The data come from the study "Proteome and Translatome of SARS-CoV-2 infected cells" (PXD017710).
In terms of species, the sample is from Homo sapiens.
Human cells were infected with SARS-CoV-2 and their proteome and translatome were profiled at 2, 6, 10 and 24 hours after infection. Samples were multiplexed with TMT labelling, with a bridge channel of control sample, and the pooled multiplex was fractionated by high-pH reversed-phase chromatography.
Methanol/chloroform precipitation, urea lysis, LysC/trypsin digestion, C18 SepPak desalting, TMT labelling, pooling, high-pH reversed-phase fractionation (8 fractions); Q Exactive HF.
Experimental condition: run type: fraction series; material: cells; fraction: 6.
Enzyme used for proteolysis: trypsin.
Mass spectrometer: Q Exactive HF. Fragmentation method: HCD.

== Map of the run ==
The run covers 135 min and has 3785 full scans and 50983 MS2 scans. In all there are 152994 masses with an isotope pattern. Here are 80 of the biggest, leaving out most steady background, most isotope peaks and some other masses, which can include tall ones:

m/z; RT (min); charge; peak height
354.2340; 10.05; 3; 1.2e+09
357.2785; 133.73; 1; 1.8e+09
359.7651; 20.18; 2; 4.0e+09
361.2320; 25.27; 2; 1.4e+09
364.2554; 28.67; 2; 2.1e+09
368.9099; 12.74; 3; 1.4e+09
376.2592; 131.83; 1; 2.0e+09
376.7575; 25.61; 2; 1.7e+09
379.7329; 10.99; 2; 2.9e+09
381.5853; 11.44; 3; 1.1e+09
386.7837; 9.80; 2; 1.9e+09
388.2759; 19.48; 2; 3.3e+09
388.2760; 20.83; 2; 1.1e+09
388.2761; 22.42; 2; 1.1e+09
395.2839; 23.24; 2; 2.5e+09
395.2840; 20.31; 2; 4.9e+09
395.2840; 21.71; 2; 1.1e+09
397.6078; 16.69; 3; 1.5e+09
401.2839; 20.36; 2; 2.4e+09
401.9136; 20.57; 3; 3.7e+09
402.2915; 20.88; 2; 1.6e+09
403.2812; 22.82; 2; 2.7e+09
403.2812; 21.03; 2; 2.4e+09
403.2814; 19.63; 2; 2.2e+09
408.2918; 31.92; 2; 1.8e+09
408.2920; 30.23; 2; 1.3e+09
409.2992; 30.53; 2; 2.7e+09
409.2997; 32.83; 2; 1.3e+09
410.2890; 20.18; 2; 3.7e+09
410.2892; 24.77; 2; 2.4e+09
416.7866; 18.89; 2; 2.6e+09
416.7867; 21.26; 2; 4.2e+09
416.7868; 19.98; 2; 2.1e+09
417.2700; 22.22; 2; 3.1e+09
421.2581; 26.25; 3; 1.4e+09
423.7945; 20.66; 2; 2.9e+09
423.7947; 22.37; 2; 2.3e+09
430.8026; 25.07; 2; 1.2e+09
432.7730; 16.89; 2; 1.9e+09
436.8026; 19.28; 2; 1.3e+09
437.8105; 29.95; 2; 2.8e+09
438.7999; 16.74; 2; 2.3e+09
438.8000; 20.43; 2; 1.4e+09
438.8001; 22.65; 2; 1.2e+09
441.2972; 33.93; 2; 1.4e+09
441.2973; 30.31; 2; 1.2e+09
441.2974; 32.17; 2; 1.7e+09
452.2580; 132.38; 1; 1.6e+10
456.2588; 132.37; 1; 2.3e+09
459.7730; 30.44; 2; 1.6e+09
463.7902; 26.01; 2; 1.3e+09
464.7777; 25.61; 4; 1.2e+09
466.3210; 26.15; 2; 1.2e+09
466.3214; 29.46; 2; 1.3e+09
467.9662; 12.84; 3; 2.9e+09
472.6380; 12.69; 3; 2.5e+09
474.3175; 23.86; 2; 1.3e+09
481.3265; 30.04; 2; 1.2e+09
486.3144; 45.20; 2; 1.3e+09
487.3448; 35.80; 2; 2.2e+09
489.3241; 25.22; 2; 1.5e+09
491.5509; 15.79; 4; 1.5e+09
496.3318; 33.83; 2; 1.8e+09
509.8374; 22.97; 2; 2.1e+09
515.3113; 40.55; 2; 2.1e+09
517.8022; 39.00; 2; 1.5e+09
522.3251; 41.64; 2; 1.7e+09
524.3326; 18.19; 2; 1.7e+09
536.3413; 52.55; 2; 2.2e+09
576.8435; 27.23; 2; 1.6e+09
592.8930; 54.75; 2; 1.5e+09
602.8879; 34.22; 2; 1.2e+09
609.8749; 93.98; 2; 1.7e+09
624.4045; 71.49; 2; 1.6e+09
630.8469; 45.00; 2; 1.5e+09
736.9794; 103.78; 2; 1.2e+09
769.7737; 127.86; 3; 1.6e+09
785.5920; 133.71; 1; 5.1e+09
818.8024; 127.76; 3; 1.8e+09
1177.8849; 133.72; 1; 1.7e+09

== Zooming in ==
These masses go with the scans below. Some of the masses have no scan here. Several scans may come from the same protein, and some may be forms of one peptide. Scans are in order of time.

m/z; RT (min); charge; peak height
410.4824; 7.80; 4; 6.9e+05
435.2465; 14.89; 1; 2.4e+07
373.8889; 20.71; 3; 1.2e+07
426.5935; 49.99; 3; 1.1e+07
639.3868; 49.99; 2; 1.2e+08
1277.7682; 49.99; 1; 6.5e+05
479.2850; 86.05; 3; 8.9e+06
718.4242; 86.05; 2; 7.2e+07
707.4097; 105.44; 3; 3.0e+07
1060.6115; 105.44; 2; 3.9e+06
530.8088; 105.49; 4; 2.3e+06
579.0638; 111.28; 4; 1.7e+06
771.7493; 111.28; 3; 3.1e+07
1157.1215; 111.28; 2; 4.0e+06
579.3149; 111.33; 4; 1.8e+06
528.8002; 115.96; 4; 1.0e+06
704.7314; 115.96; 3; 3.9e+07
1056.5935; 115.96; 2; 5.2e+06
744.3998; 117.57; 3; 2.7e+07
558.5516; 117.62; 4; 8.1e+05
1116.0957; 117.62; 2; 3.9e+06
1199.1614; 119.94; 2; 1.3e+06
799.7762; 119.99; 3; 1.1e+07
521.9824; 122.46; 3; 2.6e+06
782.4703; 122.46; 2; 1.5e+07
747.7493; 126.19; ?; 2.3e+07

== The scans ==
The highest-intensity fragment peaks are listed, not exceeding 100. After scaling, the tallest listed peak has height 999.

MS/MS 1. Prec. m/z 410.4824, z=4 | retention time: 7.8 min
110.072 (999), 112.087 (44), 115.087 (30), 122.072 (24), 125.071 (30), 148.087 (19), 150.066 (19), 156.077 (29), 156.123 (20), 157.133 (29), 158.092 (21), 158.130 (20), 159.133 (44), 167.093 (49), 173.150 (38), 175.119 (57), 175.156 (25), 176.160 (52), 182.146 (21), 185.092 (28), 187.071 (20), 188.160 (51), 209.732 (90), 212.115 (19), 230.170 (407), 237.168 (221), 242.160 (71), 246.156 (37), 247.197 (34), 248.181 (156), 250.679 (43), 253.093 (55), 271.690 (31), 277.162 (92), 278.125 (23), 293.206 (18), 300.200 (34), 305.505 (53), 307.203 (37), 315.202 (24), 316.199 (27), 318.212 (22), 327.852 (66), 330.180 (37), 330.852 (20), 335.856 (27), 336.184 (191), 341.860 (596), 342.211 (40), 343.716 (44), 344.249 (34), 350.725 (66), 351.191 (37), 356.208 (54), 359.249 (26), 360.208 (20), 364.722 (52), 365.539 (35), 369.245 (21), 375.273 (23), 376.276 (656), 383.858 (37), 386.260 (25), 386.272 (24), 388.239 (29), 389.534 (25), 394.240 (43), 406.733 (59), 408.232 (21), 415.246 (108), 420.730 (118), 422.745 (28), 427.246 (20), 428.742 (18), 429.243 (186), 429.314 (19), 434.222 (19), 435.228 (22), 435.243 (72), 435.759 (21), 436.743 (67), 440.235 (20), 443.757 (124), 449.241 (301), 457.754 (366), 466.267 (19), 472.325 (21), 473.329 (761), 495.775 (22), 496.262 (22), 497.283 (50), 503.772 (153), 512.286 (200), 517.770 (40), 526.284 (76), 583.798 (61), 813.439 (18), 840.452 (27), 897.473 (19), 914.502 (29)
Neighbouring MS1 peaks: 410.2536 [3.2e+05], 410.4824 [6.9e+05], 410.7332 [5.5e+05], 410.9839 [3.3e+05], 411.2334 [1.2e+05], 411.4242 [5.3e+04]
Putative IDs:
  (tmt)-RRGEEGHDPK(tmt)	0.99
Assignments: imm H = 110.07 | y2 = 473.33 | y1 = 376.28 | cleaved tag = 230.17 | b6++ = 457.75 | b6-NH3++ = 449.24 | y2++ = 237.17 | b5++ = 429.24 | b5-NH3++ = 420.73 | b7++ = 526.28 | b8++ = 583.80 | internal HD = 253.09 | b4-NH3++ = 356.21 | b6+++ = 305.51 | b4++ = 364.72 | imm R-NH3 = 112.09 | b7-NH3++ = 517.77 | b7+++ = 351.19 | b3++ = 300.20 | b2++ = 271.69 | b6 = 914.50 | b5-NH3 = 840.45 | y1-NH3 = 359.25 | b8+++ = 389.53 | b1 = 386.27 | internal GE = 187.07 | b6-NH3 = 897.47

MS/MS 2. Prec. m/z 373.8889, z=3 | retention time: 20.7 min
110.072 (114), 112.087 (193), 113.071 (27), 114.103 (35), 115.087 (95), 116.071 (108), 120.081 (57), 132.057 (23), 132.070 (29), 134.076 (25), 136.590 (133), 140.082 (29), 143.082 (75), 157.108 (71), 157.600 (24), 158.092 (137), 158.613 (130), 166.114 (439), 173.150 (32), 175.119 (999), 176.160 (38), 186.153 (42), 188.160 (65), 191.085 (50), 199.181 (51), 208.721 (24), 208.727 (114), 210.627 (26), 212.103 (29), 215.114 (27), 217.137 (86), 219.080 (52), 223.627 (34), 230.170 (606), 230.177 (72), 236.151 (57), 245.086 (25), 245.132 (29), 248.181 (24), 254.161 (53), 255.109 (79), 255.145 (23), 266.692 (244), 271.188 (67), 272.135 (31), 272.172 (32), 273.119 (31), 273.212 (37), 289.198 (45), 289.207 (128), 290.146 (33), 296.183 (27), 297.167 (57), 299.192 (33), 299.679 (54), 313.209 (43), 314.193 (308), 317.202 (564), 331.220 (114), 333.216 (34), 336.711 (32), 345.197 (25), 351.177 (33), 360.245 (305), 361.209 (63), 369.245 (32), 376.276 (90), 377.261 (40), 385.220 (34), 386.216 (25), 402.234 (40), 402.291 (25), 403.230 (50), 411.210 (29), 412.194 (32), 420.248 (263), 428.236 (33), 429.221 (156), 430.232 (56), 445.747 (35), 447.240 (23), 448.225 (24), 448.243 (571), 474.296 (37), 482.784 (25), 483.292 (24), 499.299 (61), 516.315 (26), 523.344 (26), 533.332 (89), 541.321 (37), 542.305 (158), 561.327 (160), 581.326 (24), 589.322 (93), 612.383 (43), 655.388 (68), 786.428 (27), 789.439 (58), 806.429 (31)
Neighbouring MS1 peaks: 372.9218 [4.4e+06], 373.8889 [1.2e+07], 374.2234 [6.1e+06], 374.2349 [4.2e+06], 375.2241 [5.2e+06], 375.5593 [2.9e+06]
Putative IDs:
  (tmt)-SMIIDRR	0.99
Assignments: y1 = 175.12 | cleaved tag = 230.17 | b2 = 448.24 | b1 = 317.20 | y2++ = 166.11 | y2-NH3 = 314.19 | a2 = 420.25 | imm R-NH3 = 112.09 | b3 = 561.33 | y4-NH3 = 542.31 | y3-NH3 = 429.22 | y1-NH3 = 158.09 | a1 = 289.21 | y2 = 331.22 | a3 = 533.33 | internal MI-CO = 217.14 | y1-H2O = 157.11 | y5-NH3 = 655.39 | b5 = 789.44 | b2-H2O = 430.23 | y2-H2O = 313.21 | y6++ = 402.23 | y4-H2O = 541.32 | y3++ = 223.63 | internal IDR = 385.22 | y3-H2O = 428.24 | y5++ = 336.71 | internal DR = 272.14 | internal MI = 245.13 | y3-NH3++ = 215.11 | y6-NH3 = 786.43 | y2-NH3++ = 157.60

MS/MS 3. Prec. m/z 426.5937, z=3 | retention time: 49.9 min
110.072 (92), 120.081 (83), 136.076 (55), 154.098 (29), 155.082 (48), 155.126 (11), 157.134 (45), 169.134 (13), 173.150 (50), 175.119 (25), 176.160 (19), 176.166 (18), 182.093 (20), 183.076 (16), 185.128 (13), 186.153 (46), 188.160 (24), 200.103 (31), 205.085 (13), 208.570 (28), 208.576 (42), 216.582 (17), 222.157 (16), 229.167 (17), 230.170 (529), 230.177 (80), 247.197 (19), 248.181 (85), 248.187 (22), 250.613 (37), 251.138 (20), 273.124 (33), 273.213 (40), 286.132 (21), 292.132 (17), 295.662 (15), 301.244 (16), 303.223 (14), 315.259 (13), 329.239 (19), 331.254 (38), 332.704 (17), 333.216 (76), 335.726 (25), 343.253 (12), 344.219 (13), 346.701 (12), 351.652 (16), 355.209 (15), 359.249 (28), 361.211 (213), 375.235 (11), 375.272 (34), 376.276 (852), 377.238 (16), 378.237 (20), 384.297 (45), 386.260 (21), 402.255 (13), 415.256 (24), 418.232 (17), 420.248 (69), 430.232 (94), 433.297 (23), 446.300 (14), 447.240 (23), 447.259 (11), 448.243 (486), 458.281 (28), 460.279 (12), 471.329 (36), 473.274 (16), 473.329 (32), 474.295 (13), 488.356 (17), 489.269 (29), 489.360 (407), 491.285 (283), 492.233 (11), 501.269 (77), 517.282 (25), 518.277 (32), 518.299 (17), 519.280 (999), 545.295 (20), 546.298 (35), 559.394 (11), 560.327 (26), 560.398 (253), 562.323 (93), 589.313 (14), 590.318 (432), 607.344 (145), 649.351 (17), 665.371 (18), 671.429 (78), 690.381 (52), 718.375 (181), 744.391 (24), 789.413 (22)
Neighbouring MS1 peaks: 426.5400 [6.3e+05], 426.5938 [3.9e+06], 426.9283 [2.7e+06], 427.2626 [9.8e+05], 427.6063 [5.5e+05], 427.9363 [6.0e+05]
Putative IDs:
  (tmt)-MSAAQALK(tmt)	0.99
Assignments: b3 = 519.28 | y1 = 376.28 | cleaved tag = 230.17 | b2 = 448.24 | b4 = 590.32 | y2 = 489.36 | a3 = 491.29 | y3 = 560.40 | b1 = 361.21 | b5 = 718.38 | b2-H2O = 430.23 | a4 = 562.32 | y4-NH3 = 671.43 | b3-H2O = 501.27 | a1 = 333.22 | a2 = 420.25 | a5 = 690.38 | internal AL-CO = 157.13 | internal AQ = 200.10 | y1-NH3 = 359.25 | b6 = 789.41 | internal AL = 185.13

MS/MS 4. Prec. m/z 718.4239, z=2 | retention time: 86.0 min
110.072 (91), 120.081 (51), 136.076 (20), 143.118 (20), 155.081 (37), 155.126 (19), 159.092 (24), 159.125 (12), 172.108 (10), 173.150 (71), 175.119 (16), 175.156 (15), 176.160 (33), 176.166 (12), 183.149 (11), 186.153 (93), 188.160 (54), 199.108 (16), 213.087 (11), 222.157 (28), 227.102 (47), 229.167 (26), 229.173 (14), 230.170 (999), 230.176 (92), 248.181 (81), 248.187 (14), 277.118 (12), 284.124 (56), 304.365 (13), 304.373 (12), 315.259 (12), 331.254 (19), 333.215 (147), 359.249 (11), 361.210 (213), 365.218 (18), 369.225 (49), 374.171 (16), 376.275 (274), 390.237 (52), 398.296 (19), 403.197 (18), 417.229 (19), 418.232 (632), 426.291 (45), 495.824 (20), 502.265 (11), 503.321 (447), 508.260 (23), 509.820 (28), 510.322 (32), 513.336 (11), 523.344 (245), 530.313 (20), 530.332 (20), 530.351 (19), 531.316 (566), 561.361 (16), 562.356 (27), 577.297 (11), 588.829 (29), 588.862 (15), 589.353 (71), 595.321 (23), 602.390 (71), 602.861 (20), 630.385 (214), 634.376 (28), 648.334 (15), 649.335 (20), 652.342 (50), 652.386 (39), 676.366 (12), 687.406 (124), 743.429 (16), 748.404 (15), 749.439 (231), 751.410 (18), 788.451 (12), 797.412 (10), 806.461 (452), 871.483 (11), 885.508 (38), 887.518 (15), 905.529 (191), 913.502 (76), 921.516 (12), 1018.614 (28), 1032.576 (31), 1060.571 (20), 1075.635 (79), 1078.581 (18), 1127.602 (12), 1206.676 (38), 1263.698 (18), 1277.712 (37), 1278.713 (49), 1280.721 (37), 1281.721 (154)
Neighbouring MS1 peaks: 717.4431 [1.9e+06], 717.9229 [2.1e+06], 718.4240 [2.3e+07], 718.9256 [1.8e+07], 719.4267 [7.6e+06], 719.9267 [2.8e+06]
Putative IDs:
  (tmt)-MGIVGPEFK(tmt)	0.99
Assignments: cleaved tag = 230.17 | b2 = 418.23 | b3 = 531.32 | y5 = 806.46 | a3 = 503.32 | y1 = 376.28 | y2 = 523.34 | y4 = 749.44 | b4 = 630.39 | b1 = 361.21 | y6 = 905.53 | a1 = 333.22 | b5 = 687.41 | y8 = 1075.64 | b7 = 913.50 | a4 = 602.39 | internal GPE = 284.12 | a2 = 390.24 | imm F = 120.08 | internal PE = 227.10 | y3 = 652.39 | a7 = 885.51 | internal GP = 155.08 | a8 = 1032.58 | y7 = 1018.61 | y3-H2O = 634.38 | b8 = 1060.57 | internal PE-CO = 199.11 | internal PEF = 374.17 | y6-H2O = 887.52 | y5-H2O = 788.45 | internal EF = 277.12 | y1-NH3 = 359.25

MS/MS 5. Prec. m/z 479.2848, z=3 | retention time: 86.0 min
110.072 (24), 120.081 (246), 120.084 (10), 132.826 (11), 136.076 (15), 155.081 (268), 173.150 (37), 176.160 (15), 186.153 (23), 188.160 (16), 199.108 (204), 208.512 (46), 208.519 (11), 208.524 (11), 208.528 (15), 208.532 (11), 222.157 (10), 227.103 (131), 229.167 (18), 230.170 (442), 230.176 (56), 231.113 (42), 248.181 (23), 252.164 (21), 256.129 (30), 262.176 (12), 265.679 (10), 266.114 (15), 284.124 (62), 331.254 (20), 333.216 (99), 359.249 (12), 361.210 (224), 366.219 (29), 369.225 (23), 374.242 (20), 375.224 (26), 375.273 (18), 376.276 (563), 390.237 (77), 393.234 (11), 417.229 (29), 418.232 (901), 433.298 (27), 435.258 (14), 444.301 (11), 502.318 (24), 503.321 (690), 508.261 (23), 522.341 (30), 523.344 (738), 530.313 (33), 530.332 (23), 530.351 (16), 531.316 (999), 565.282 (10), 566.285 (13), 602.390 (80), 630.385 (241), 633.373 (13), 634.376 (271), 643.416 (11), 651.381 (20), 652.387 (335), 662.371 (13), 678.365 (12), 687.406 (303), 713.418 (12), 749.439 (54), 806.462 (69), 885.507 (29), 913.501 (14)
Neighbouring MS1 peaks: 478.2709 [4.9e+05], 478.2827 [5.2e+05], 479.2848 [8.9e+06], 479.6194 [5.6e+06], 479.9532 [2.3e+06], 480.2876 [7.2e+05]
The same neutral mass as scan 4, in a different charge state and at about the same time. The peaks in common include scan 4's b4, b5, b7, y1, y2, y3, y4 and y5.
Putative IDs:
  (tmt)-MGIVGPEFK(tmt)	0.99
Assignments: b3 = 531.32 | b2 = 418.23 | y2 = 523.34 | a3 = 503.32 | y1 = 376.28 | cleaved tag = 230.17 | y3 = 652.39 | b5 = 687.41 | y3-H2O = 634.38 | internal GP = 155.08 | imm F = 120.08 | b4 = 630.39 | b1 = 361.21 | internal PE-CO = 199.11 | internal PE = 227.10 | a1 = 333.22 | a4 = 602.39 | a2 = 390.24 | y5 = 806.46 | internal GPE = 284.12 | y4 = 749.44 | a7 = 885.51 | y4-H2O++ = 366.22 | y4++ = 375.22 | internal GPE-H2O = 266.11 | b7 = 913.50 | y2++ = 262.18 | y1-NH3 = 359.25

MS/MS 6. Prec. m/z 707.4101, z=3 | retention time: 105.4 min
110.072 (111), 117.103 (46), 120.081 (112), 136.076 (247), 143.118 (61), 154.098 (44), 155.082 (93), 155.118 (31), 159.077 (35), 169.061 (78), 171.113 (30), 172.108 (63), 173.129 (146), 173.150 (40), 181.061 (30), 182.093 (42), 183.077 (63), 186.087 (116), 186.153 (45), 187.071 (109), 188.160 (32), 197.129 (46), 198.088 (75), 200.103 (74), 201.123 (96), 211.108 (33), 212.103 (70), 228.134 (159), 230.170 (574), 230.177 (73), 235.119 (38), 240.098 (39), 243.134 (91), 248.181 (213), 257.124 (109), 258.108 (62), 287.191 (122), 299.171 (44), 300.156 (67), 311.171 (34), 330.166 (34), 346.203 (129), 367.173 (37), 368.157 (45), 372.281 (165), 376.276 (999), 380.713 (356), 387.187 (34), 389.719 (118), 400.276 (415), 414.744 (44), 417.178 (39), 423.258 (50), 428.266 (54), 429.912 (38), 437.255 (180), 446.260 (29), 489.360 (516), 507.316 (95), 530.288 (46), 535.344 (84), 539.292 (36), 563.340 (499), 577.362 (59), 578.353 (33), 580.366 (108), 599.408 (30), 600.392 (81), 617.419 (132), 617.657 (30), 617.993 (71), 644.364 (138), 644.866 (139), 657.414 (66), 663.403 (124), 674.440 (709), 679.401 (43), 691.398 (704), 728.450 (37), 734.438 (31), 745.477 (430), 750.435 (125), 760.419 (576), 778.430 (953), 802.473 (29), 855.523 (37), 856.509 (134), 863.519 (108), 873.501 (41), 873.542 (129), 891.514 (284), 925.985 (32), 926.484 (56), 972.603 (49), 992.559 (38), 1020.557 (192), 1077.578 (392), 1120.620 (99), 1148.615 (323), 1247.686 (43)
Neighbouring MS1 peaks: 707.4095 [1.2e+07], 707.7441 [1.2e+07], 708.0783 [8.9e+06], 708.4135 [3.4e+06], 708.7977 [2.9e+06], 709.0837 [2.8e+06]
Putative IDs:
  (tmt)-GIYQSLEGAVQAGQLK(tmt)	0.99
Assignments: y1 = 376.28 | b5 = 778.43 | y4 = 674.44 | b4 = 691.40 | b5-H2O = 760.42 | cleaved tag = 230.17 | y2 = 489.36 | b3 = 563.34 | y5 = 745.48 | b2 = 400.28 | b8 = 1077.58 | b9 = 1148.62 | b6 = 891.51 | imm Y = 136.08 | b7 = 1020.56 | a2 = 372.28 | internal VQ = 228.13 | internal SL-CO = 173.13 | y6-NH3 = 856.51 | y3 = 617.42 | y6 = 873.54 | a5 = 750.44 | a4 = 663.40 | b1 = 287.19 | internal GQ = 186.09 | internal EG = 187.07 | internal QAG = 257.12 | a6 = 863.52 | a9 = 1120.62 | internal SL = 201.12 | internal LE = 243.13 | a3 = 535.34 | y3-NH3 = 600.39 | internal EG-H2O = 169.06 | internal QA = 200.10 | internal LEG = 300.16 | y4-NH3 = 657.41 | internal QA-CO = 172.11 | internal EGA = 258.11 | internal AV-CO = 143.12 | y7 = 972.60 | internal AVQ = 299.17 | b10 = 1247.69 | b6-H2O = 873.50 | internal EGA-H2O = 240.10 | a7 = 992.56 | y5-NH3 = 728.45 | internal EG-CO = 159.08 | internal SLE = 330.17 | internal SLEG = 387.19 | internal AV = 171.11 | y3-H2O = 599.41

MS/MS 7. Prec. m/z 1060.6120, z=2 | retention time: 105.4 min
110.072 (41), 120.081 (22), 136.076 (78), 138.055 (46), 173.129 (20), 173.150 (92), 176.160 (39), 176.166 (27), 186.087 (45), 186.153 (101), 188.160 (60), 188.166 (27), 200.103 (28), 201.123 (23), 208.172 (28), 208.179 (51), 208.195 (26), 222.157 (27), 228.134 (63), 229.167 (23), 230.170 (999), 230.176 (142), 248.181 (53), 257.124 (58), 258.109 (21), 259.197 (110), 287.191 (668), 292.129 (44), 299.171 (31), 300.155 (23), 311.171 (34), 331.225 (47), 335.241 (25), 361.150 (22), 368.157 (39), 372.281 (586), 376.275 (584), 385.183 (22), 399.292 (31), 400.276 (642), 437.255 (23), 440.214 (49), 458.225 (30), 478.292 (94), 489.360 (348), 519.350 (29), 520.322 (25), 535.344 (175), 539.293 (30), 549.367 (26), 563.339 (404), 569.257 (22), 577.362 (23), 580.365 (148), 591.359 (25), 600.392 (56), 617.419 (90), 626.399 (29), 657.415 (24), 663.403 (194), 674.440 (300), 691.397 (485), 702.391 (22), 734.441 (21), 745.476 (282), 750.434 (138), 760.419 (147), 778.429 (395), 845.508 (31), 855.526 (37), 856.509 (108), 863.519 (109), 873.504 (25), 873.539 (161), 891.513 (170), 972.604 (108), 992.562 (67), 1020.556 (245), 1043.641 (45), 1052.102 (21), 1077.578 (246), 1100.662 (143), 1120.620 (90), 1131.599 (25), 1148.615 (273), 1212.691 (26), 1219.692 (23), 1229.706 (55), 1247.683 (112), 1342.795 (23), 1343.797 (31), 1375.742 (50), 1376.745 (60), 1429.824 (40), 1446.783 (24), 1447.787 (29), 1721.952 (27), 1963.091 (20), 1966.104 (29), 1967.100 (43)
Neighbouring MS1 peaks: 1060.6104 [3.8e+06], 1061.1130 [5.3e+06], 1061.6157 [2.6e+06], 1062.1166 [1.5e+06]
The same neutral mass as scan 6, in a different charge state and at about the same time. Shared peaks include scan 6's b10, y1, y2, y3, y4, y5, y6 and y7.
Putative IDs:
  (tmt)-GIYQSLEGAVQAGQLK(tmt)	0.99
Assignments: cleaved tag = 230.17 | b1 = 287.19 | b2 = 400.28 | a2 = 372.28 | y1 = 376.28 | b4 = 691.40 | b3 = 563.34 | b5 = 778.43 | y2 = 489.36 | y4 = 674.44 | y5 = 745.48 | b9 = 1148.62 | b8 = 1077.58 | b7 = 1020.56 | a4 = 663.40 | a3 = 535.34 | b6 = 891.51 | y6 = 873.54 | b5-H2O = 760.42 | y9 = 1100.66 | a5 = 750.43 | b10 = 1247.68 | a1 = 259.20 | a6 = 863.52 | y6-NH3 = 856.51 | y7 = 972.60 | a9 = 1120.62 | y3 = 617.42 | imm Y = 136.08 | a7 = 992.56 | internal VQ = 228.13 | b11 M+1 = 1376.75 | internal QAG = 257.12 | y3-NH3 = 600.39 | y10 = 1229.71 | b11 = 1375.74 | internal GQ = 186.09 | y8 = 1043.64 | internal YQ = 292.13 | y12 = 1429.82 | y11 M+1 = 1343.80 | internal AVQ = 299.17 | internal QSLE = 458.23 | b12 M+1 = 1447.79 | internal QA = 200.10 | b9-NH3 = 1131.60 | b6-H2O = 873.50 | b12 = 1446.78 | y4-NH3 = 657.42 | a10 = 1219.69 | internal SL = 201.12 | y11 = 1342.80 | internal LEG = 300.16 | internal QAGQ = 385.18 | internal EGA = 258.11 | parent-NH3++ = 1052.10 | internal SL-CO = 173.13

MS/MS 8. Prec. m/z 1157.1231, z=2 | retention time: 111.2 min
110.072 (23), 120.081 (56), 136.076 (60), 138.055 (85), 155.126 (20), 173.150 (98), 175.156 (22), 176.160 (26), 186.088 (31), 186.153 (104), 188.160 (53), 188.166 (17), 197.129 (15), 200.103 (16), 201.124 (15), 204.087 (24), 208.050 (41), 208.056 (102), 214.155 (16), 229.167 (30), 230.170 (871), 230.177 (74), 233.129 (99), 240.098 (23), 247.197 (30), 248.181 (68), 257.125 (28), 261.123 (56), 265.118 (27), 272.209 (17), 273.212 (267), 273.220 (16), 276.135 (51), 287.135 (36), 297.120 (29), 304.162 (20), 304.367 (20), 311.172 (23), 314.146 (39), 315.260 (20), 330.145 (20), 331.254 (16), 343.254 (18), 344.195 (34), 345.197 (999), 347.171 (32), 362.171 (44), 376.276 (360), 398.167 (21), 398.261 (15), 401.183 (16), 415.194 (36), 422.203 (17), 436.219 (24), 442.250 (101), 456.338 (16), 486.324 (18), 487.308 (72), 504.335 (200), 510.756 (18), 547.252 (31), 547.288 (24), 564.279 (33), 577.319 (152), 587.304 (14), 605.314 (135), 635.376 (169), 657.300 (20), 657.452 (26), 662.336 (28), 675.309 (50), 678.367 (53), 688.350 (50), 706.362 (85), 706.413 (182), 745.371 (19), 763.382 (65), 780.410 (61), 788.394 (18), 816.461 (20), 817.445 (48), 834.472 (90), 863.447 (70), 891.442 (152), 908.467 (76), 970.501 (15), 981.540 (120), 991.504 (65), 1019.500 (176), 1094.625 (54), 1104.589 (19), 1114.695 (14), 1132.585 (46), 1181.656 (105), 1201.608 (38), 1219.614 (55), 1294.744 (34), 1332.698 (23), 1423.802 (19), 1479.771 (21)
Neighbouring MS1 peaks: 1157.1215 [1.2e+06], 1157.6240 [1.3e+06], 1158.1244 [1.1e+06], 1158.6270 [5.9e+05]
Putative IDs:
  (tmt)-DPYTGQQISLFQAMQK(tmt)	0.99
Assignments: b1 = 345.20 | cleaved tag = 230.17 | y1 = 376.28 | y2 = 504.34 | y4 = 706.41 | b7 = 1019.50 | y3 = 635.38 | b6 = 891.44 | a3 = 577.32 | b3 = 605.31 | y6 = 981.54 | y8 = 1181.66 | b2 = 442.25 | internal PY-CO = 233.13 | y5 = 834.47 | b4 = 706.36 | y2-NH3 = 487.31 | a6 = 863.45 | b5 = 763.38 | a7 = 991.50 | imm Y = 136.08 | imm F = 120.08 | internal PY = 261.12 | b9 = 1219.61 | y7 = 1094.63 | a4 = 678.37 | internal FQ = 276.14 | b4-H2O = 688.35 | internal PYTGQQ = 675.31 | y5-NH3 = 817.45 | b8 = 1132.59 | internal PYT = 362.17 | internal GQQ = 314.15 | b9-H2O = 1201.61 | internal TGQ = 287.14 | internal TGQQ = 415.19 | y9 = 1294.74 | internal FQA = 347.17 | internal PYTGQ = 547.25 | internal GQ = 186.09 | internal QQ = 257.13 | internal YT = 265.12 | b10 = 1332.70 | b11 = 1479.77 | b5-H2O = 745.37 | a8 = 1104.59 | y2-H2O = 486.32 | internal QA = 200.10 | internal IS = 201.12 | b3-H2O = 587.30

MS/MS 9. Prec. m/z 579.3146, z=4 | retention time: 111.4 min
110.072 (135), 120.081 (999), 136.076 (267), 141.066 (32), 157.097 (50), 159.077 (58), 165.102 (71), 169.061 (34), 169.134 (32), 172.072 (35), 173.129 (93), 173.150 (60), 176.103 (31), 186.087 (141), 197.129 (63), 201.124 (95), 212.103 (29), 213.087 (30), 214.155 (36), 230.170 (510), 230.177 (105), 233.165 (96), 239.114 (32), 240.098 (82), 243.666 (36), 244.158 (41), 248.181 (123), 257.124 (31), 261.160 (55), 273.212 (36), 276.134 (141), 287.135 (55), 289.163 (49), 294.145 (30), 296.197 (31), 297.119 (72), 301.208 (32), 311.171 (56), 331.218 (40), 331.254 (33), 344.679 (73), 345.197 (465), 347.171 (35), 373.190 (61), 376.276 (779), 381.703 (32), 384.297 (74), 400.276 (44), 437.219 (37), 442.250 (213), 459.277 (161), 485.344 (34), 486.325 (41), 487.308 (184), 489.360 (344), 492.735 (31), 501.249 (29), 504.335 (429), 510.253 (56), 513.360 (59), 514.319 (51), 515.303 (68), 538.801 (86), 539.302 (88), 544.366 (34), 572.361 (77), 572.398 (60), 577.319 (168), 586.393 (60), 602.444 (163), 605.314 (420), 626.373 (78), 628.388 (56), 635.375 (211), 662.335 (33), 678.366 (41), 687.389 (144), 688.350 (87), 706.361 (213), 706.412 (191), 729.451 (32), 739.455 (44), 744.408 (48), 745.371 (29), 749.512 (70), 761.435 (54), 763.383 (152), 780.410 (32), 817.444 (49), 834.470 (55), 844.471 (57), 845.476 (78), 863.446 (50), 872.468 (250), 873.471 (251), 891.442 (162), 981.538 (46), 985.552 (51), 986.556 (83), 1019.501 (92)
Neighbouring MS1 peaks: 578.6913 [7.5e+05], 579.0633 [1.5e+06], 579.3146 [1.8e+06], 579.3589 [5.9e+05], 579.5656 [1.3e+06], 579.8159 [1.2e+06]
Putative IDs:
  (tmt)-DPYTGQQISLFQAMQK(tmt) via the M+1 peak	0.99
Assignments: imm F = 120.08 | y1 = 376.28 | cleaved tag = 230.17 | b1 = 345.20 | y2 = 504.34 | b3 = 605.31 | imm Y = 136.08 | b2 = 442.25 | b4 = 706.36 | y3 = 635.38 | y4 = 706.41 | y2-NH3 = 487.31 | a3 = 577.32 | b6 = 891.44 | b5 = 763.38 | internal GQ = 186.09 | internal FQ = 276.13 | internal LF-CO = 233.17 | internal IS = 201.12 | internal IS-CO = 173.13 | b7 = 1019.50 | y7-NH3++ = 539.30 | b4-H2O = 688.35 | internal TG = 159.08 | internal LF = 261.16 | internal TGQ = 287.14 | y5 = 834.47 | a6 = 863.45 | y5-NH3 = 817.44 | y6 = 981.54 | a4 = 678.37 | y2-NH3++ = 244.16 | y2-H2O = 486.33 | internal FQA = 347.17 | internal TG-H2O = 141.07 | internal QQ = 257.12 | b5-H2O = 745.37

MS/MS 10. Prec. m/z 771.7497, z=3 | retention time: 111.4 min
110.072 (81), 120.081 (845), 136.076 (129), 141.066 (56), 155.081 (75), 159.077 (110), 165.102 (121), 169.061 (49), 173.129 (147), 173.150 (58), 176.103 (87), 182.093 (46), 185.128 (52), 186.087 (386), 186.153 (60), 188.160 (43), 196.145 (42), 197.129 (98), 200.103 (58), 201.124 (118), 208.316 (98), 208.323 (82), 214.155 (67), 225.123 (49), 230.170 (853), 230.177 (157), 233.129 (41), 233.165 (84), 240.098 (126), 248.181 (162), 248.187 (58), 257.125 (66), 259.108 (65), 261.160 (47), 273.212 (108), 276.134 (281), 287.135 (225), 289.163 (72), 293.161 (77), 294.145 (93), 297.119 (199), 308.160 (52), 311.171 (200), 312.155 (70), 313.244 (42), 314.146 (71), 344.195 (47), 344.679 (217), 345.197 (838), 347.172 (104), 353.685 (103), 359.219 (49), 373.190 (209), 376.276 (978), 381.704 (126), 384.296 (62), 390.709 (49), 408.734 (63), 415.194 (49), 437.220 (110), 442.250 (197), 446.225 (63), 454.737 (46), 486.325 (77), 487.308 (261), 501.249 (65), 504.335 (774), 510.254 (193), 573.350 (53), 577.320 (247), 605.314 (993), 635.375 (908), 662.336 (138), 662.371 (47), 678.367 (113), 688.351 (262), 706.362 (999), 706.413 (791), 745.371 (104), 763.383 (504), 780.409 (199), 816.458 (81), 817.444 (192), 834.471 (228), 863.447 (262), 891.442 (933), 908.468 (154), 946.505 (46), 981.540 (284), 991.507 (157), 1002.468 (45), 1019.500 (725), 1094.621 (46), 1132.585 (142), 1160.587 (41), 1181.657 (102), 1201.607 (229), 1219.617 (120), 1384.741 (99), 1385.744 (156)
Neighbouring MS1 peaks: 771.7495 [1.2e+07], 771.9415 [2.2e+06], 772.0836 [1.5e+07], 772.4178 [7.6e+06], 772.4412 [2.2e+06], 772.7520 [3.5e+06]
The same neutral mass as scan 8, in a different charge state and at about the same time. The peaks in common include scan 8's y1, y2, y3, y4, y5, y6, y7 and y8.
Putative IDs:
  (tmt)-DPYTGQQISLFQAMQK(tmt)	0.99
Assignments: b4 = 706.36 | b3 = 605.31 | y1 = 376.28 | b6 = 891.44 | y3 = 635.38 | cleaved tag = 230.17 | imm F = 120.08 | b1 = 345.20 | y4 = 706.41 | y2 = 504.34 | b7 = 1019.50 | b5 = 763.38 | internal GQ = 186.09 | y6 = 981.54 | internal FQ = 276.13 | b4-H2O = 688.35 | a6 = 863.45 | y2-NH3 = 487.31 | a3 = 577.32 | b9-H2O = 1201.61 | y5 = 834.47 | internal TGQ = 287.14 | b2 = 442.25 | y5-NH3 = 817.44 | a7 = 991.51 | internal IS-CO = 173.13 | b8 = 1132.59 | imm Y = 136.08 | b9 = 1219.62 | internal IS = 201.12 | a4 = 678.37 | internal TG = 159.08 | internal FQA = 347.17 | b5-H2O = 745.37 | y8 = 1181.66 | internal LF-CO = 233.17 | y2-H2O = 486.33 | internal GQQ = 314.15 | internal QQ = 257.13 | internal QA = 200.10 | internal TG-H2O = 141.07 | internal TGQQ = 415.19 | internal LF = 261.16 | y7 = 1094.62 | b7-NH3 = 1002.47

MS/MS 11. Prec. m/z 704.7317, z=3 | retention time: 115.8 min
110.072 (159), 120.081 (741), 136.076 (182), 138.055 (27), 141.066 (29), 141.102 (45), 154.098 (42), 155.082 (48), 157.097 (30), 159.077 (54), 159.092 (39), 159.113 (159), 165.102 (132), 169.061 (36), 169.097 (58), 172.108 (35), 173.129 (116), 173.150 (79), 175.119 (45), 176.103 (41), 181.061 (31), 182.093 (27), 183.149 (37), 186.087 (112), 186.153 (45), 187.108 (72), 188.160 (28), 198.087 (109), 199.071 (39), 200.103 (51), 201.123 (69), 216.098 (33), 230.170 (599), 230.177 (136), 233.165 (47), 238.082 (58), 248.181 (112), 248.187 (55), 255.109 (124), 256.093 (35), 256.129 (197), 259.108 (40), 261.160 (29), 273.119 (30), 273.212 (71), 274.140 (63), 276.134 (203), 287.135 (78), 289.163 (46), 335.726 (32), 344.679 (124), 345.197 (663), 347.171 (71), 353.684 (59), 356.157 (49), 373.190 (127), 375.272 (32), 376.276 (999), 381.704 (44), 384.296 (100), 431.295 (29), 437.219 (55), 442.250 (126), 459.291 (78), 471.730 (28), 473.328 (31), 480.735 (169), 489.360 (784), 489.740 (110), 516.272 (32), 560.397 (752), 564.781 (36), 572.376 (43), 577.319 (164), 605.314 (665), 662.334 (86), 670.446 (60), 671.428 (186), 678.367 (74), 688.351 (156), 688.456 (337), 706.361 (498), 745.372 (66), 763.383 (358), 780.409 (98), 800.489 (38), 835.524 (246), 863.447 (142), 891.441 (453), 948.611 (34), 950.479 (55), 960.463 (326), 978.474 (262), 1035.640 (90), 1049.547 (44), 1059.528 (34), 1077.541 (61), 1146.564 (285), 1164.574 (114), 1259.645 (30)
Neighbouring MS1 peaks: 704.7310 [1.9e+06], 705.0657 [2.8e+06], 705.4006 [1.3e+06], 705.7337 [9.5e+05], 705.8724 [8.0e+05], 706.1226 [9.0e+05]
Putative IDs:
  (tmt)-DPYTGQSVSLFQALK(tmt)	0.99
Assignments: y1 = 376.28 | y2 = 489.36 | y3 = 560.40 | imm F = 120.08 | b3 = 605.31 | b1 = 345.20 | cleaved tag = 230.17 | b4 = 706.36 | b6 = 891.44 | b5 = 763.38 | y4 = 688.46 | b7-H2O = 960.46 | b9-H2O = 1146.56 | b7 = 978.47 | y5 = 835.52 | internal FQ = 276.13 | internal SVS-H2O = 256.13 | y4-NH3 = 671.43 | imm Y = 136.08 | a3 = 577.32 | internal SV-CO = 159.11 | b4-H2O = 688.35 | a6 = 863.45 | b2 = 442.25 | internal GQS-H2O = 255.11 | internal SL-CO = 173.13 | b9 = 1164.57 | internal GQ = 186.09 | internal QS-H2O = 198.09 | y7 = 1035.64 | internal TGQ = 287.14 | a4 = 678.37 | internal SV = 187.11 | internal FQA = 347.17 | internal SL = 201.12 | b5-H2O = 745.37 | internal SVS = 274.14 | b8 = 1077.54 | y4-H2O = 670.45 | internal SV-H2O = 169.10 | a7 = 950.48 | internal TG = 159.08 | internal QA = 200.10 | internal LF-CO = 233.17 | a8 = 1049.55 | internal QA-CO = 172.11 | y6 = 948.61 | b8-H2O = 1059.53 | internal QS = 216.10 | b10-H2O = 1259.65 | internal GQS = 273.12 | internal TG-H2O = 141.07 | internal LF = 261.16

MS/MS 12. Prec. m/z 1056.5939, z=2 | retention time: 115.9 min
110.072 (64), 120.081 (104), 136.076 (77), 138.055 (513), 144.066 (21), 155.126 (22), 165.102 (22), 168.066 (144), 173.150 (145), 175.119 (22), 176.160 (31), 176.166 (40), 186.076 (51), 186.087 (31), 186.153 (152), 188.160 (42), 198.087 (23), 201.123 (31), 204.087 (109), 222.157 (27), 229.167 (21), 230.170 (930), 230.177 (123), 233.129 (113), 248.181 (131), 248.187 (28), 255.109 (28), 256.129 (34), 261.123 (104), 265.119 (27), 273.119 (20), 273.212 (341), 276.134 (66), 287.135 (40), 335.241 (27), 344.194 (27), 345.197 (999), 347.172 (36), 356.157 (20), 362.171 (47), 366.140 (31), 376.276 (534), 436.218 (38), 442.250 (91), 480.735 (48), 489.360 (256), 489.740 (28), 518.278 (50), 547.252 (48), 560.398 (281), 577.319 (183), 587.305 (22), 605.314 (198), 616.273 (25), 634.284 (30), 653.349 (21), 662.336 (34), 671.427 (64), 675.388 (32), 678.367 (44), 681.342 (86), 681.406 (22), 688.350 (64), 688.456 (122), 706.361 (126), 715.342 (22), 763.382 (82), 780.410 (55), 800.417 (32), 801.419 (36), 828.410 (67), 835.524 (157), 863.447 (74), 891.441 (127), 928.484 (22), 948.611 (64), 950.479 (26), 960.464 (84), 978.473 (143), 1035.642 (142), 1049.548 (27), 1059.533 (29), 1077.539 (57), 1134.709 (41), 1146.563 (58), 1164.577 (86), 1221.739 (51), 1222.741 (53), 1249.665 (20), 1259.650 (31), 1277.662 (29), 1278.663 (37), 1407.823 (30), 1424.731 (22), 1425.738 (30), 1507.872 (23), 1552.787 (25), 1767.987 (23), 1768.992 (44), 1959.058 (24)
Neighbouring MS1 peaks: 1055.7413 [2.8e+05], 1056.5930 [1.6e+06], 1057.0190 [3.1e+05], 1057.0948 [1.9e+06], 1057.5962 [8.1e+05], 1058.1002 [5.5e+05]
The same neutral mass as scan 11, at another charge and at about the same time. Shared peaks include that scan's b9, y1, y2, y3, y4, y5, y6 and y7.
Putative IDs:
  (tmt)-DPYTGQSVSLFQALK(tmt)	0.99
Assignments: b1 = 345.20 | cleaved tag = 230.17 | y1 = 376.28 | y3 = 560.40 | y2 = 489.36 | b3 = 605.31 | a3 = 577.32 | y5 = 835.52 | b7 = 978.47 | y7 = 1035.64 | b6 = 891.44 | b4 = 706.36 | y4 = 688.46 | internal PY-CO = 233.13 | imm F = 120.08 | internal PY = 261.12 | b2 = 442.25 | b9 = 1164.58 | b7-H2O = 960.46 | b5 = 763.38 | imm Y = 136.08 | a6 = 863.45 | internal FQ = 276.13 | b4-H2O = 688.35 | y4-NH3 = 671.43 | y6 = 948.61 | b9-H2O = 1146.56 | b8 = 1077.54 | y9 M+1 = 1222.74 | y9 = 1221.74 | internal PYTGQ = 547.25 | internal PYT = 362.17 | a4 = 678.37 | y14 M+1 = 1768.99 | y8 = 1134.71 | internal TGQ = 287.14 | b10 M+1 = 1278.66 | internal FQA = 347.17 | internal GQ = 186.09 | b10-H2O = 1259.65 | internal SL = 201.12 | b11 M+1 = 1425.74 | internal PYTGQS = 634.28 | b10 = 1277.66 | b8-H2O = 1059.53 | internal GQS-H2O = 255.11 | a8 = 1049.55 | internal YT = 265.12 | a7 = 950.48 | b12 = 1552.79 | y14 = 1767.99 | y12 = 1507.87 | b11 = 1424.73 | b3-H2O = 587.31 | internal GQS = 273.12 | a10 = 1249.67

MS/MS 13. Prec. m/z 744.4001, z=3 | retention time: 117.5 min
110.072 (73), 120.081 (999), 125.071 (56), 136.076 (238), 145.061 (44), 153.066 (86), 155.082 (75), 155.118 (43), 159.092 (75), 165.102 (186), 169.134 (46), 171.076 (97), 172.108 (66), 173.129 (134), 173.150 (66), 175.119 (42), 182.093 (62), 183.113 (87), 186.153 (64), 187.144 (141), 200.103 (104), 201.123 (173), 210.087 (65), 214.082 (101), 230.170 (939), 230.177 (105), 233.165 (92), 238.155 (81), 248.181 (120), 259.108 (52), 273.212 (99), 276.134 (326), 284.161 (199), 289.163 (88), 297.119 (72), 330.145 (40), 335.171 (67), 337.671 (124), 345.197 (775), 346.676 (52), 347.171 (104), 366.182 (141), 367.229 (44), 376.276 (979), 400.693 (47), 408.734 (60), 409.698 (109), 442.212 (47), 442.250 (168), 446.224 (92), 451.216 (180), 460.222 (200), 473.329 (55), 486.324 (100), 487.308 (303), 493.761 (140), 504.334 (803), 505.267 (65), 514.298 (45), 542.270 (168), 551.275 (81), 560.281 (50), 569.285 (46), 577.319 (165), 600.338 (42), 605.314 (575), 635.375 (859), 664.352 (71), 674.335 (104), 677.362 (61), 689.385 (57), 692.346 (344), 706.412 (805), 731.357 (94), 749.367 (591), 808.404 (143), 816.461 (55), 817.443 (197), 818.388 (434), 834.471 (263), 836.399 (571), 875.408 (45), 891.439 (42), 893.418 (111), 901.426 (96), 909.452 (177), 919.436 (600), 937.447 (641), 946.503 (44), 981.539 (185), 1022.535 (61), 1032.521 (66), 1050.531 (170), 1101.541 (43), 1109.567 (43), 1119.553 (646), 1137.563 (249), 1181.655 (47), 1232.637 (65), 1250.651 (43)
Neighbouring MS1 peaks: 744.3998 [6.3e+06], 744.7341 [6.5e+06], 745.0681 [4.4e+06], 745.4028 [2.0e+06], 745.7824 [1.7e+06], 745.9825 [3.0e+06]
Putative IDs:
  (tmt)-DPYSGSTISLFQAMQK(tmt)	0.99
Assignments: imm F = 120.08 | y1 = 376.28 | cleaved tag = 230.17 | y3 = 635.38 | y4 = 706.41 | y2 = 504.33 | b1 = 345.20 | b9-H2O = 1119.55 | b7 = 937.45 | b7-H2O = 919.44 | b5 = 749.37 | b3 = 605.31 | b6 = 836.40 | b6-H2O = 818.39 | b4 = 692.35 | internal FQ = 276.13 | y2-NH3 = 487.31 | y5 = 834.47 | b9 = 1137.56 | imm Y = 136.08 | y5-NH3 = 817.44 | y6 = 981.54 | a7 = 909.45 | internal IS = 201.12 | b8 = 1050.53 | b2 = 442.25 | a3 = 577.32 | a6 = 808.40 | internal IS-CO = 173.13 | internal QA = 200.10 | internal FQA = 347.17 | b4-H2O = 674.34 | y2-H2O = 486.32 | b5-H2O = 731.36 | internal IS-H2O = 183.11 | a4 = 664.35 | internal QA-CO = 172.11 | b8-H2O = 1032.52 | b10-H2O = 1232.64 | a8 = 1022.54 | y4-NH3 = 689.39 | y8 = 1181.66 | internal SG = 145.06 | b10 = 1250.65 | a9 = 1109.57

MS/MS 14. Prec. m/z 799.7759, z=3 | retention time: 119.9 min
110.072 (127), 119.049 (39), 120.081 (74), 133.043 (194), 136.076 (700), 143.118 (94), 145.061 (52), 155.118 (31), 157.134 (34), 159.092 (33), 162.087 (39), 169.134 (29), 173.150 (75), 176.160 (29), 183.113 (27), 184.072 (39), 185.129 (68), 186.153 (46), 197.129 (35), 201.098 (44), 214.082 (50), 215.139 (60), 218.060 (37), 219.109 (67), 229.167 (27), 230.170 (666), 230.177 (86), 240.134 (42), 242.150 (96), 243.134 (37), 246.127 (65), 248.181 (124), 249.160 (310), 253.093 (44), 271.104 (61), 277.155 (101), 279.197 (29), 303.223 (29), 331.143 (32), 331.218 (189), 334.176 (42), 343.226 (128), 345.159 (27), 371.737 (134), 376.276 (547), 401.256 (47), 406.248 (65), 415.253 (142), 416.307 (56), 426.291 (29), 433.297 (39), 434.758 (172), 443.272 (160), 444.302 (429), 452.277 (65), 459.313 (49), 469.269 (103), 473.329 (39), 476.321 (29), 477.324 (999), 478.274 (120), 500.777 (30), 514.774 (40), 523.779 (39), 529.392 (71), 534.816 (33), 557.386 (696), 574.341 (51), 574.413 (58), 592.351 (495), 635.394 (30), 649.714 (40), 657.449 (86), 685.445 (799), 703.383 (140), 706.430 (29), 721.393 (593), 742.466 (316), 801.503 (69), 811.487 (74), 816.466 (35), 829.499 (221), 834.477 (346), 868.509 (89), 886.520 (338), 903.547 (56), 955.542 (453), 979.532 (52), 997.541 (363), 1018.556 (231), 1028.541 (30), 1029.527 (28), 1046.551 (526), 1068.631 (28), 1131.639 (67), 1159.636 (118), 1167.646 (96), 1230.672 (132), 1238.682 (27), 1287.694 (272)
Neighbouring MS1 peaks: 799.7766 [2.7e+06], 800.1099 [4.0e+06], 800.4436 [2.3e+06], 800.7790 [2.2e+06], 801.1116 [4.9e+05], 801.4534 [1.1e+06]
Putative IDs:
  (tmt)-TLLQGSGC(cam)LAGIYLEDTK(tmt)	0.99
Assignments: y2 = 477.32 | b4 = 685.45 | imm Y = 136.08 | b3 = 557.39 | cleaved tag = 230.17 | y4 = 721.39 | y1 = 376.28 | b8 = 1046.55 | y3 = 592.35 | b2 = 444.30 | y6 = 997.54 | y5 = 834.48 | b7 = 886.52 | b5 = 742.47 | internal IY-CO = 249.16 | b11 = 1287.69 | a8 = 1018.56 | b6 = 829.50 | imm C(cam) = 133.04 | b1 = 331.22 | y4-H2O = 703.38 | b10 = 1230.67 | b9 = 1159.64 | internal IY = 277.16 | internal LQ = 242.15 | y8 = 1167.65 | b7-H2O = 868.51 | a4 = 657.45 | b6-H2O = 811.49 | a3 = 529.39 | a6 = 801.50 | internal LA = 185.13 | a9 = 1131.64 | internal LE-CO = 215.14 | a2 = 416.31 | internal GS = 145.06 | y6-H2O = 979.53 | y3-H2O = 574.34 | y2-H2O = 459.31 | internal GIY = 334.18 | internal GC(cam) = 218.06 | internal LE = 243.13 | y5-H2O = 816.47 | internal LA-CO = 157.13 | internal GC(cam)L = 331.14 | b8-H2O = 1028.54 | b2-H2O = 426.29 | a1 = 303.22 | b8-NH3 = 1029.53 | y9 = 1238.68 | internal C(cam)LA = 345.16

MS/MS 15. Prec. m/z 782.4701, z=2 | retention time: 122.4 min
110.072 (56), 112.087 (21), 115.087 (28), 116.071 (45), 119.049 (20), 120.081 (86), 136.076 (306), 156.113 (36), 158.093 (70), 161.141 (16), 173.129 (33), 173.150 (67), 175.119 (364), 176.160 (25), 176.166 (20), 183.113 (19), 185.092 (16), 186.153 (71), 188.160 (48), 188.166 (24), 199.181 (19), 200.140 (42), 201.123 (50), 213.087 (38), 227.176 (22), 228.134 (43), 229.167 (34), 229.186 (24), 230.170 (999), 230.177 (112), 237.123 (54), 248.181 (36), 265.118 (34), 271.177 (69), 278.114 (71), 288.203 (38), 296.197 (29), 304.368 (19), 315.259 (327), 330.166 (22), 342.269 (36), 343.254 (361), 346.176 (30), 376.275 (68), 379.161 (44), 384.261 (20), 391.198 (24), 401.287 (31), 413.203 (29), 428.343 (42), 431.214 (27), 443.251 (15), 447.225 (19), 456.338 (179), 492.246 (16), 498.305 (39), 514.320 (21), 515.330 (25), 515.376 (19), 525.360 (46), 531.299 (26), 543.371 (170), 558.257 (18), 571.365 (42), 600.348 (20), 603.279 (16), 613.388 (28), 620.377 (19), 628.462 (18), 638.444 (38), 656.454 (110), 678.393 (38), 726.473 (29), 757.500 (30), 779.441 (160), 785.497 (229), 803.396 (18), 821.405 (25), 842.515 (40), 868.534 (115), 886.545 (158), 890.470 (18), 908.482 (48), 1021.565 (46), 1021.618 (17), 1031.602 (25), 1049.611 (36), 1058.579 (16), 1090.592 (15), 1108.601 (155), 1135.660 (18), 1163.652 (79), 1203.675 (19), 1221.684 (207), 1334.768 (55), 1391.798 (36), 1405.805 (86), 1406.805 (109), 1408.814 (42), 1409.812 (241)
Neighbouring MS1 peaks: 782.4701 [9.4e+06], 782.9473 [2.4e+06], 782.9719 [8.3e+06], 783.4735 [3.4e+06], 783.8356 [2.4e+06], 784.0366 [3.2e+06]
Putative IDs:
  (tmt)-IISLETYNLLR	0.99
Assignments: cleaved tag = 230.17 | y1 = 175.12 | b1 = 343.25 | a1 = 315.26 | imm Y = 136.08 | b5 = 785.50 | y10 = 1221.68 | b2 = 456.34 | b3 = 543.37 | y6 = 779.44 | b6 = 886.55 | y9 = 1108.60 | b6-H2O = 868.53 | b4 = 656.45 | b8 = 1163.65 | internal YN = 278.11 | y1-NH3 = 158.09 | y2-NH3 = 271.18 | internal TY-CO = 237.12 | internal IS = 201.12 | y7 = 908.48 | b3-H2O = 525.36 | y8 = 1021.57 | internal TYN = 379.16 | internal NL = 228.13 | a2 = 428.34 | internal NL-CO = 200.14 | y4-NH3 = 498.31 | y2 = 288.20 | b4-H2O = 638.44 | y5 = 678.39 | b7 = 1049.61 | internal TY = 265.12 | internal IS-CO = 173.13 | y3 = 401.29 | a5 = 757.50 | internal SLET = 431.21 | y4 = 515.33 | b7-H2O = 1031.60 | internal YNL = 391.20 | internal LL = 227.18 | internal SLE = 330.17 | imm R-NH3 = 112.09 | y3-NH3 = 384.26 | y10-H2O = 1203.68 | internal LL-CO = 199.18 | a3 = 515.38 | internal IS-H2O = 183.11 | a8 = 1135.66 | a4 = 628.46 | y7-H2O = 890.47 | a7 = 1021.62 | internal TYNL = 492.25 | y9-H2O = 1090.59 | internal ISLE = 443.25

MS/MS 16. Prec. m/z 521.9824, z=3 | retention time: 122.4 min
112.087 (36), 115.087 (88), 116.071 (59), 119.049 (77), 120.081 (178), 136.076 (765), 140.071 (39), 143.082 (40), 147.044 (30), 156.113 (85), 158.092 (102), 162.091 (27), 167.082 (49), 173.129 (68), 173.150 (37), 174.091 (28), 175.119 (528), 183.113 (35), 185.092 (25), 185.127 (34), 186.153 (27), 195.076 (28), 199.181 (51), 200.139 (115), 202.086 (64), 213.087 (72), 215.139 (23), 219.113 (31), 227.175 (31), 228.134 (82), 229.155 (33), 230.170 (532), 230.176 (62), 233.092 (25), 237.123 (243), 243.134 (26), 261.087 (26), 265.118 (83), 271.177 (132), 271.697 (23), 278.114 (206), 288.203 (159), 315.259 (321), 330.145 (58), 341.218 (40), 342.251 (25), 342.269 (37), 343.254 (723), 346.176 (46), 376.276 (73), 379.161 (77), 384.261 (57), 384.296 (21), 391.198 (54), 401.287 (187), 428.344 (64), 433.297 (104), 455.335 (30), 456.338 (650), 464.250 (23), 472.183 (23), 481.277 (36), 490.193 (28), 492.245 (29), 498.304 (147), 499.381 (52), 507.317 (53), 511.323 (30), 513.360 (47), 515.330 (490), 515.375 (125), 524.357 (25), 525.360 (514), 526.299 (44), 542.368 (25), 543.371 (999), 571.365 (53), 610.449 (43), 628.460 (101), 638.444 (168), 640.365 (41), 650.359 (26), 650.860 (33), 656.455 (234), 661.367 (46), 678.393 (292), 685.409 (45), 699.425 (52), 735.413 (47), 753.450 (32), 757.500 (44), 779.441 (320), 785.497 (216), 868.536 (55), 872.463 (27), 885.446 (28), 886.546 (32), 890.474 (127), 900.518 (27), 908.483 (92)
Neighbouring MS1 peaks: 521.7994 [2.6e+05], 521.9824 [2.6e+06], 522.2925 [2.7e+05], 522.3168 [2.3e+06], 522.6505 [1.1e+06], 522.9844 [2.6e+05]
The same neutral mass as scan 15, in a different charge state and at about the same time. Shared peaks include scan 15's b6, y1, y2, y3, y4, y5, y6 and y7.
Putative IDs:
  (tmt)-IISLETYNLLR	0.99
Assignments: b3 = 543.37 | imm Y = 136.08 | b1 = 343.25 | b2 = 456.34 | cleaved tag = 230.17 | y1 = 175.12 | b3-H2O = 525.36 | y4 = 515.33 | a1 = 315.26 | y6 = 779.44 | y5 = 678.39 | internal TY-CO = 237.12 | b4 = 656.46 | b5 = 785.50 | internal YN = 278.11 | y3 = 401.29 | b4-H2O = 638.44 | y2 = 288.20 | y4-NH3 = 498.30 | y2-NH3 = 271.18 | y7-H2O = 890.47 | a3 = 515.38 | internal NL-CO = 200.14 | y1-NH3 = 158.09 | a4 = 628.46 | y7 = 908.48 | internal TY = 265.12 | internal NL = 228.13 | internal TYN = 379.16 | a2 = 428.34 | y3-NH3 = 384.26 | b6-H2O = 868.54 | internal YNL = 391.20 | internal LL-CO = 199.18 | y5-NH3 = 661.37 | a5 = 757.50 | internal NLL = 341.22 | imm R-NH3 = 112.09 | b6 = 886.55 | internal LL = 227.18 | internal TYNL = 492.25 | internal LE = 243.13 | internal LE-CO = 215.14

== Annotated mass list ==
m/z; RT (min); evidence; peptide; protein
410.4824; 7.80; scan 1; (tmt)-RRGEEGHDPK(tmt); HNRNPA3
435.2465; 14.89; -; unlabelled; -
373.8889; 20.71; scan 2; (tmt)-SMIIDRR; PLEC
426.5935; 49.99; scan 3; (tmt)-MSAAQALK(tmt); PLEC
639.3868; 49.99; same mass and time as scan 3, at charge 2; (tmt)-MSAAQALK(tmt); PLEC
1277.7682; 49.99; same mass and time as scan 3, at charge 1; (tmt)-MSAAQALK(tmt); PLEC
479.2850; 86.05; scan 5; (tmt)-MGIVGPEFK(tmt); PLEC
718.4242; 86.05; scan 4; (tmt)-MGIVGPEFK(tmt); PLEC
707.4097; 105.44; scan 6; (tmt)-GIYQSLEGAVQAGQLK(tmt); PLEC
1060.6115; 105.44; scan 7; (tmt)-GIYQSLEGAVQAGQLK(tmt); PLEC
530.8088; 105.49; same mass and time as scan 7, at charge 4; (tmt)-GIYQSLEGAVQAGQLK(tmt); PLEC
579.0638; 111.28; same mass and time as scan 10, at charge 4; (tmt)-DPYTGQQISLFQAMQK(tmt); PLEC (or a close relative)
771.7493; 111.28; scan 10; (tmt)-DPYTGQQISLFQAMQK(tmt); PLEC (or a close relative)
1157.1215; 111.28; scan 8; (tmt)-DPYTGQQISLFQAMQK(tmt); PLEC (or a close relative)
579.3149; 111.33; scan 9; (tmt)-DPYTGQQISLFQAMQK(tmt) via the M+1 peak; PLEC (or a close relative)
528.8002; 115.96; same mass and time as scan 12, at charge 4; (tmt)-DPYTGQSVSLFQALK(tmt); PLEC
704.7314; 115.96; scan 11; (tmt)-DPYTGQSVSLFQALK(tmt); PLEC
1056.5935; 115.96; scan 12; (tmt)-DPYTGQSVSLFQALK(tmt); PLEC
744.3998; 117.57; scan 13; (tmt)-DPYSGSTISLFQAMQK(tmt); PLEC
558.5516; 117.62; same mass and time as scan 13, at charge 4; (tmt)-DPYSGSTISLFQAMQK(tmt); PLEC
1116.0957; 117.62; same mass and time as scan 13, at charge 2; (tmt)-DPYSGSTISLFQAMQK(tmt); PLEC
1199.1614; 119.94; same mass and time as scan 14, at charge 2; (tmt)-TLLQGSGC(cam)LAGIYLEDTK(tmt); PLEC
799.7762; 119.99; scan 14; (tmt)-TLLQGSGC(cam)LAGIYLEDTK(tmt); PLEC
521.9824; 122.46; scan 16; (tmt)-IISLETYNLLR; PLEC
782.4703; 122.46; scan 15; (tmt)-IISLETYNLLR; PLEC
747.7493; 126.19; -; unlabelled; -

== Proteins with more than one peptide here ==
- Scans 2, 3, 4, 5, 6, 7, 8, 9, 10, 11, 12, 13, 14, 15 and 16: 9 peptides of Plectin (PLEC, Q15149). These scans cover residues 478-493, 2916-2931, 3244-3258, 3486-3503, 3575-3590, 3794-3804, 4130-4138, 4329-4335 and 4505-4512 of its 4684 residues. 1 of the peptides could also come from a close relative.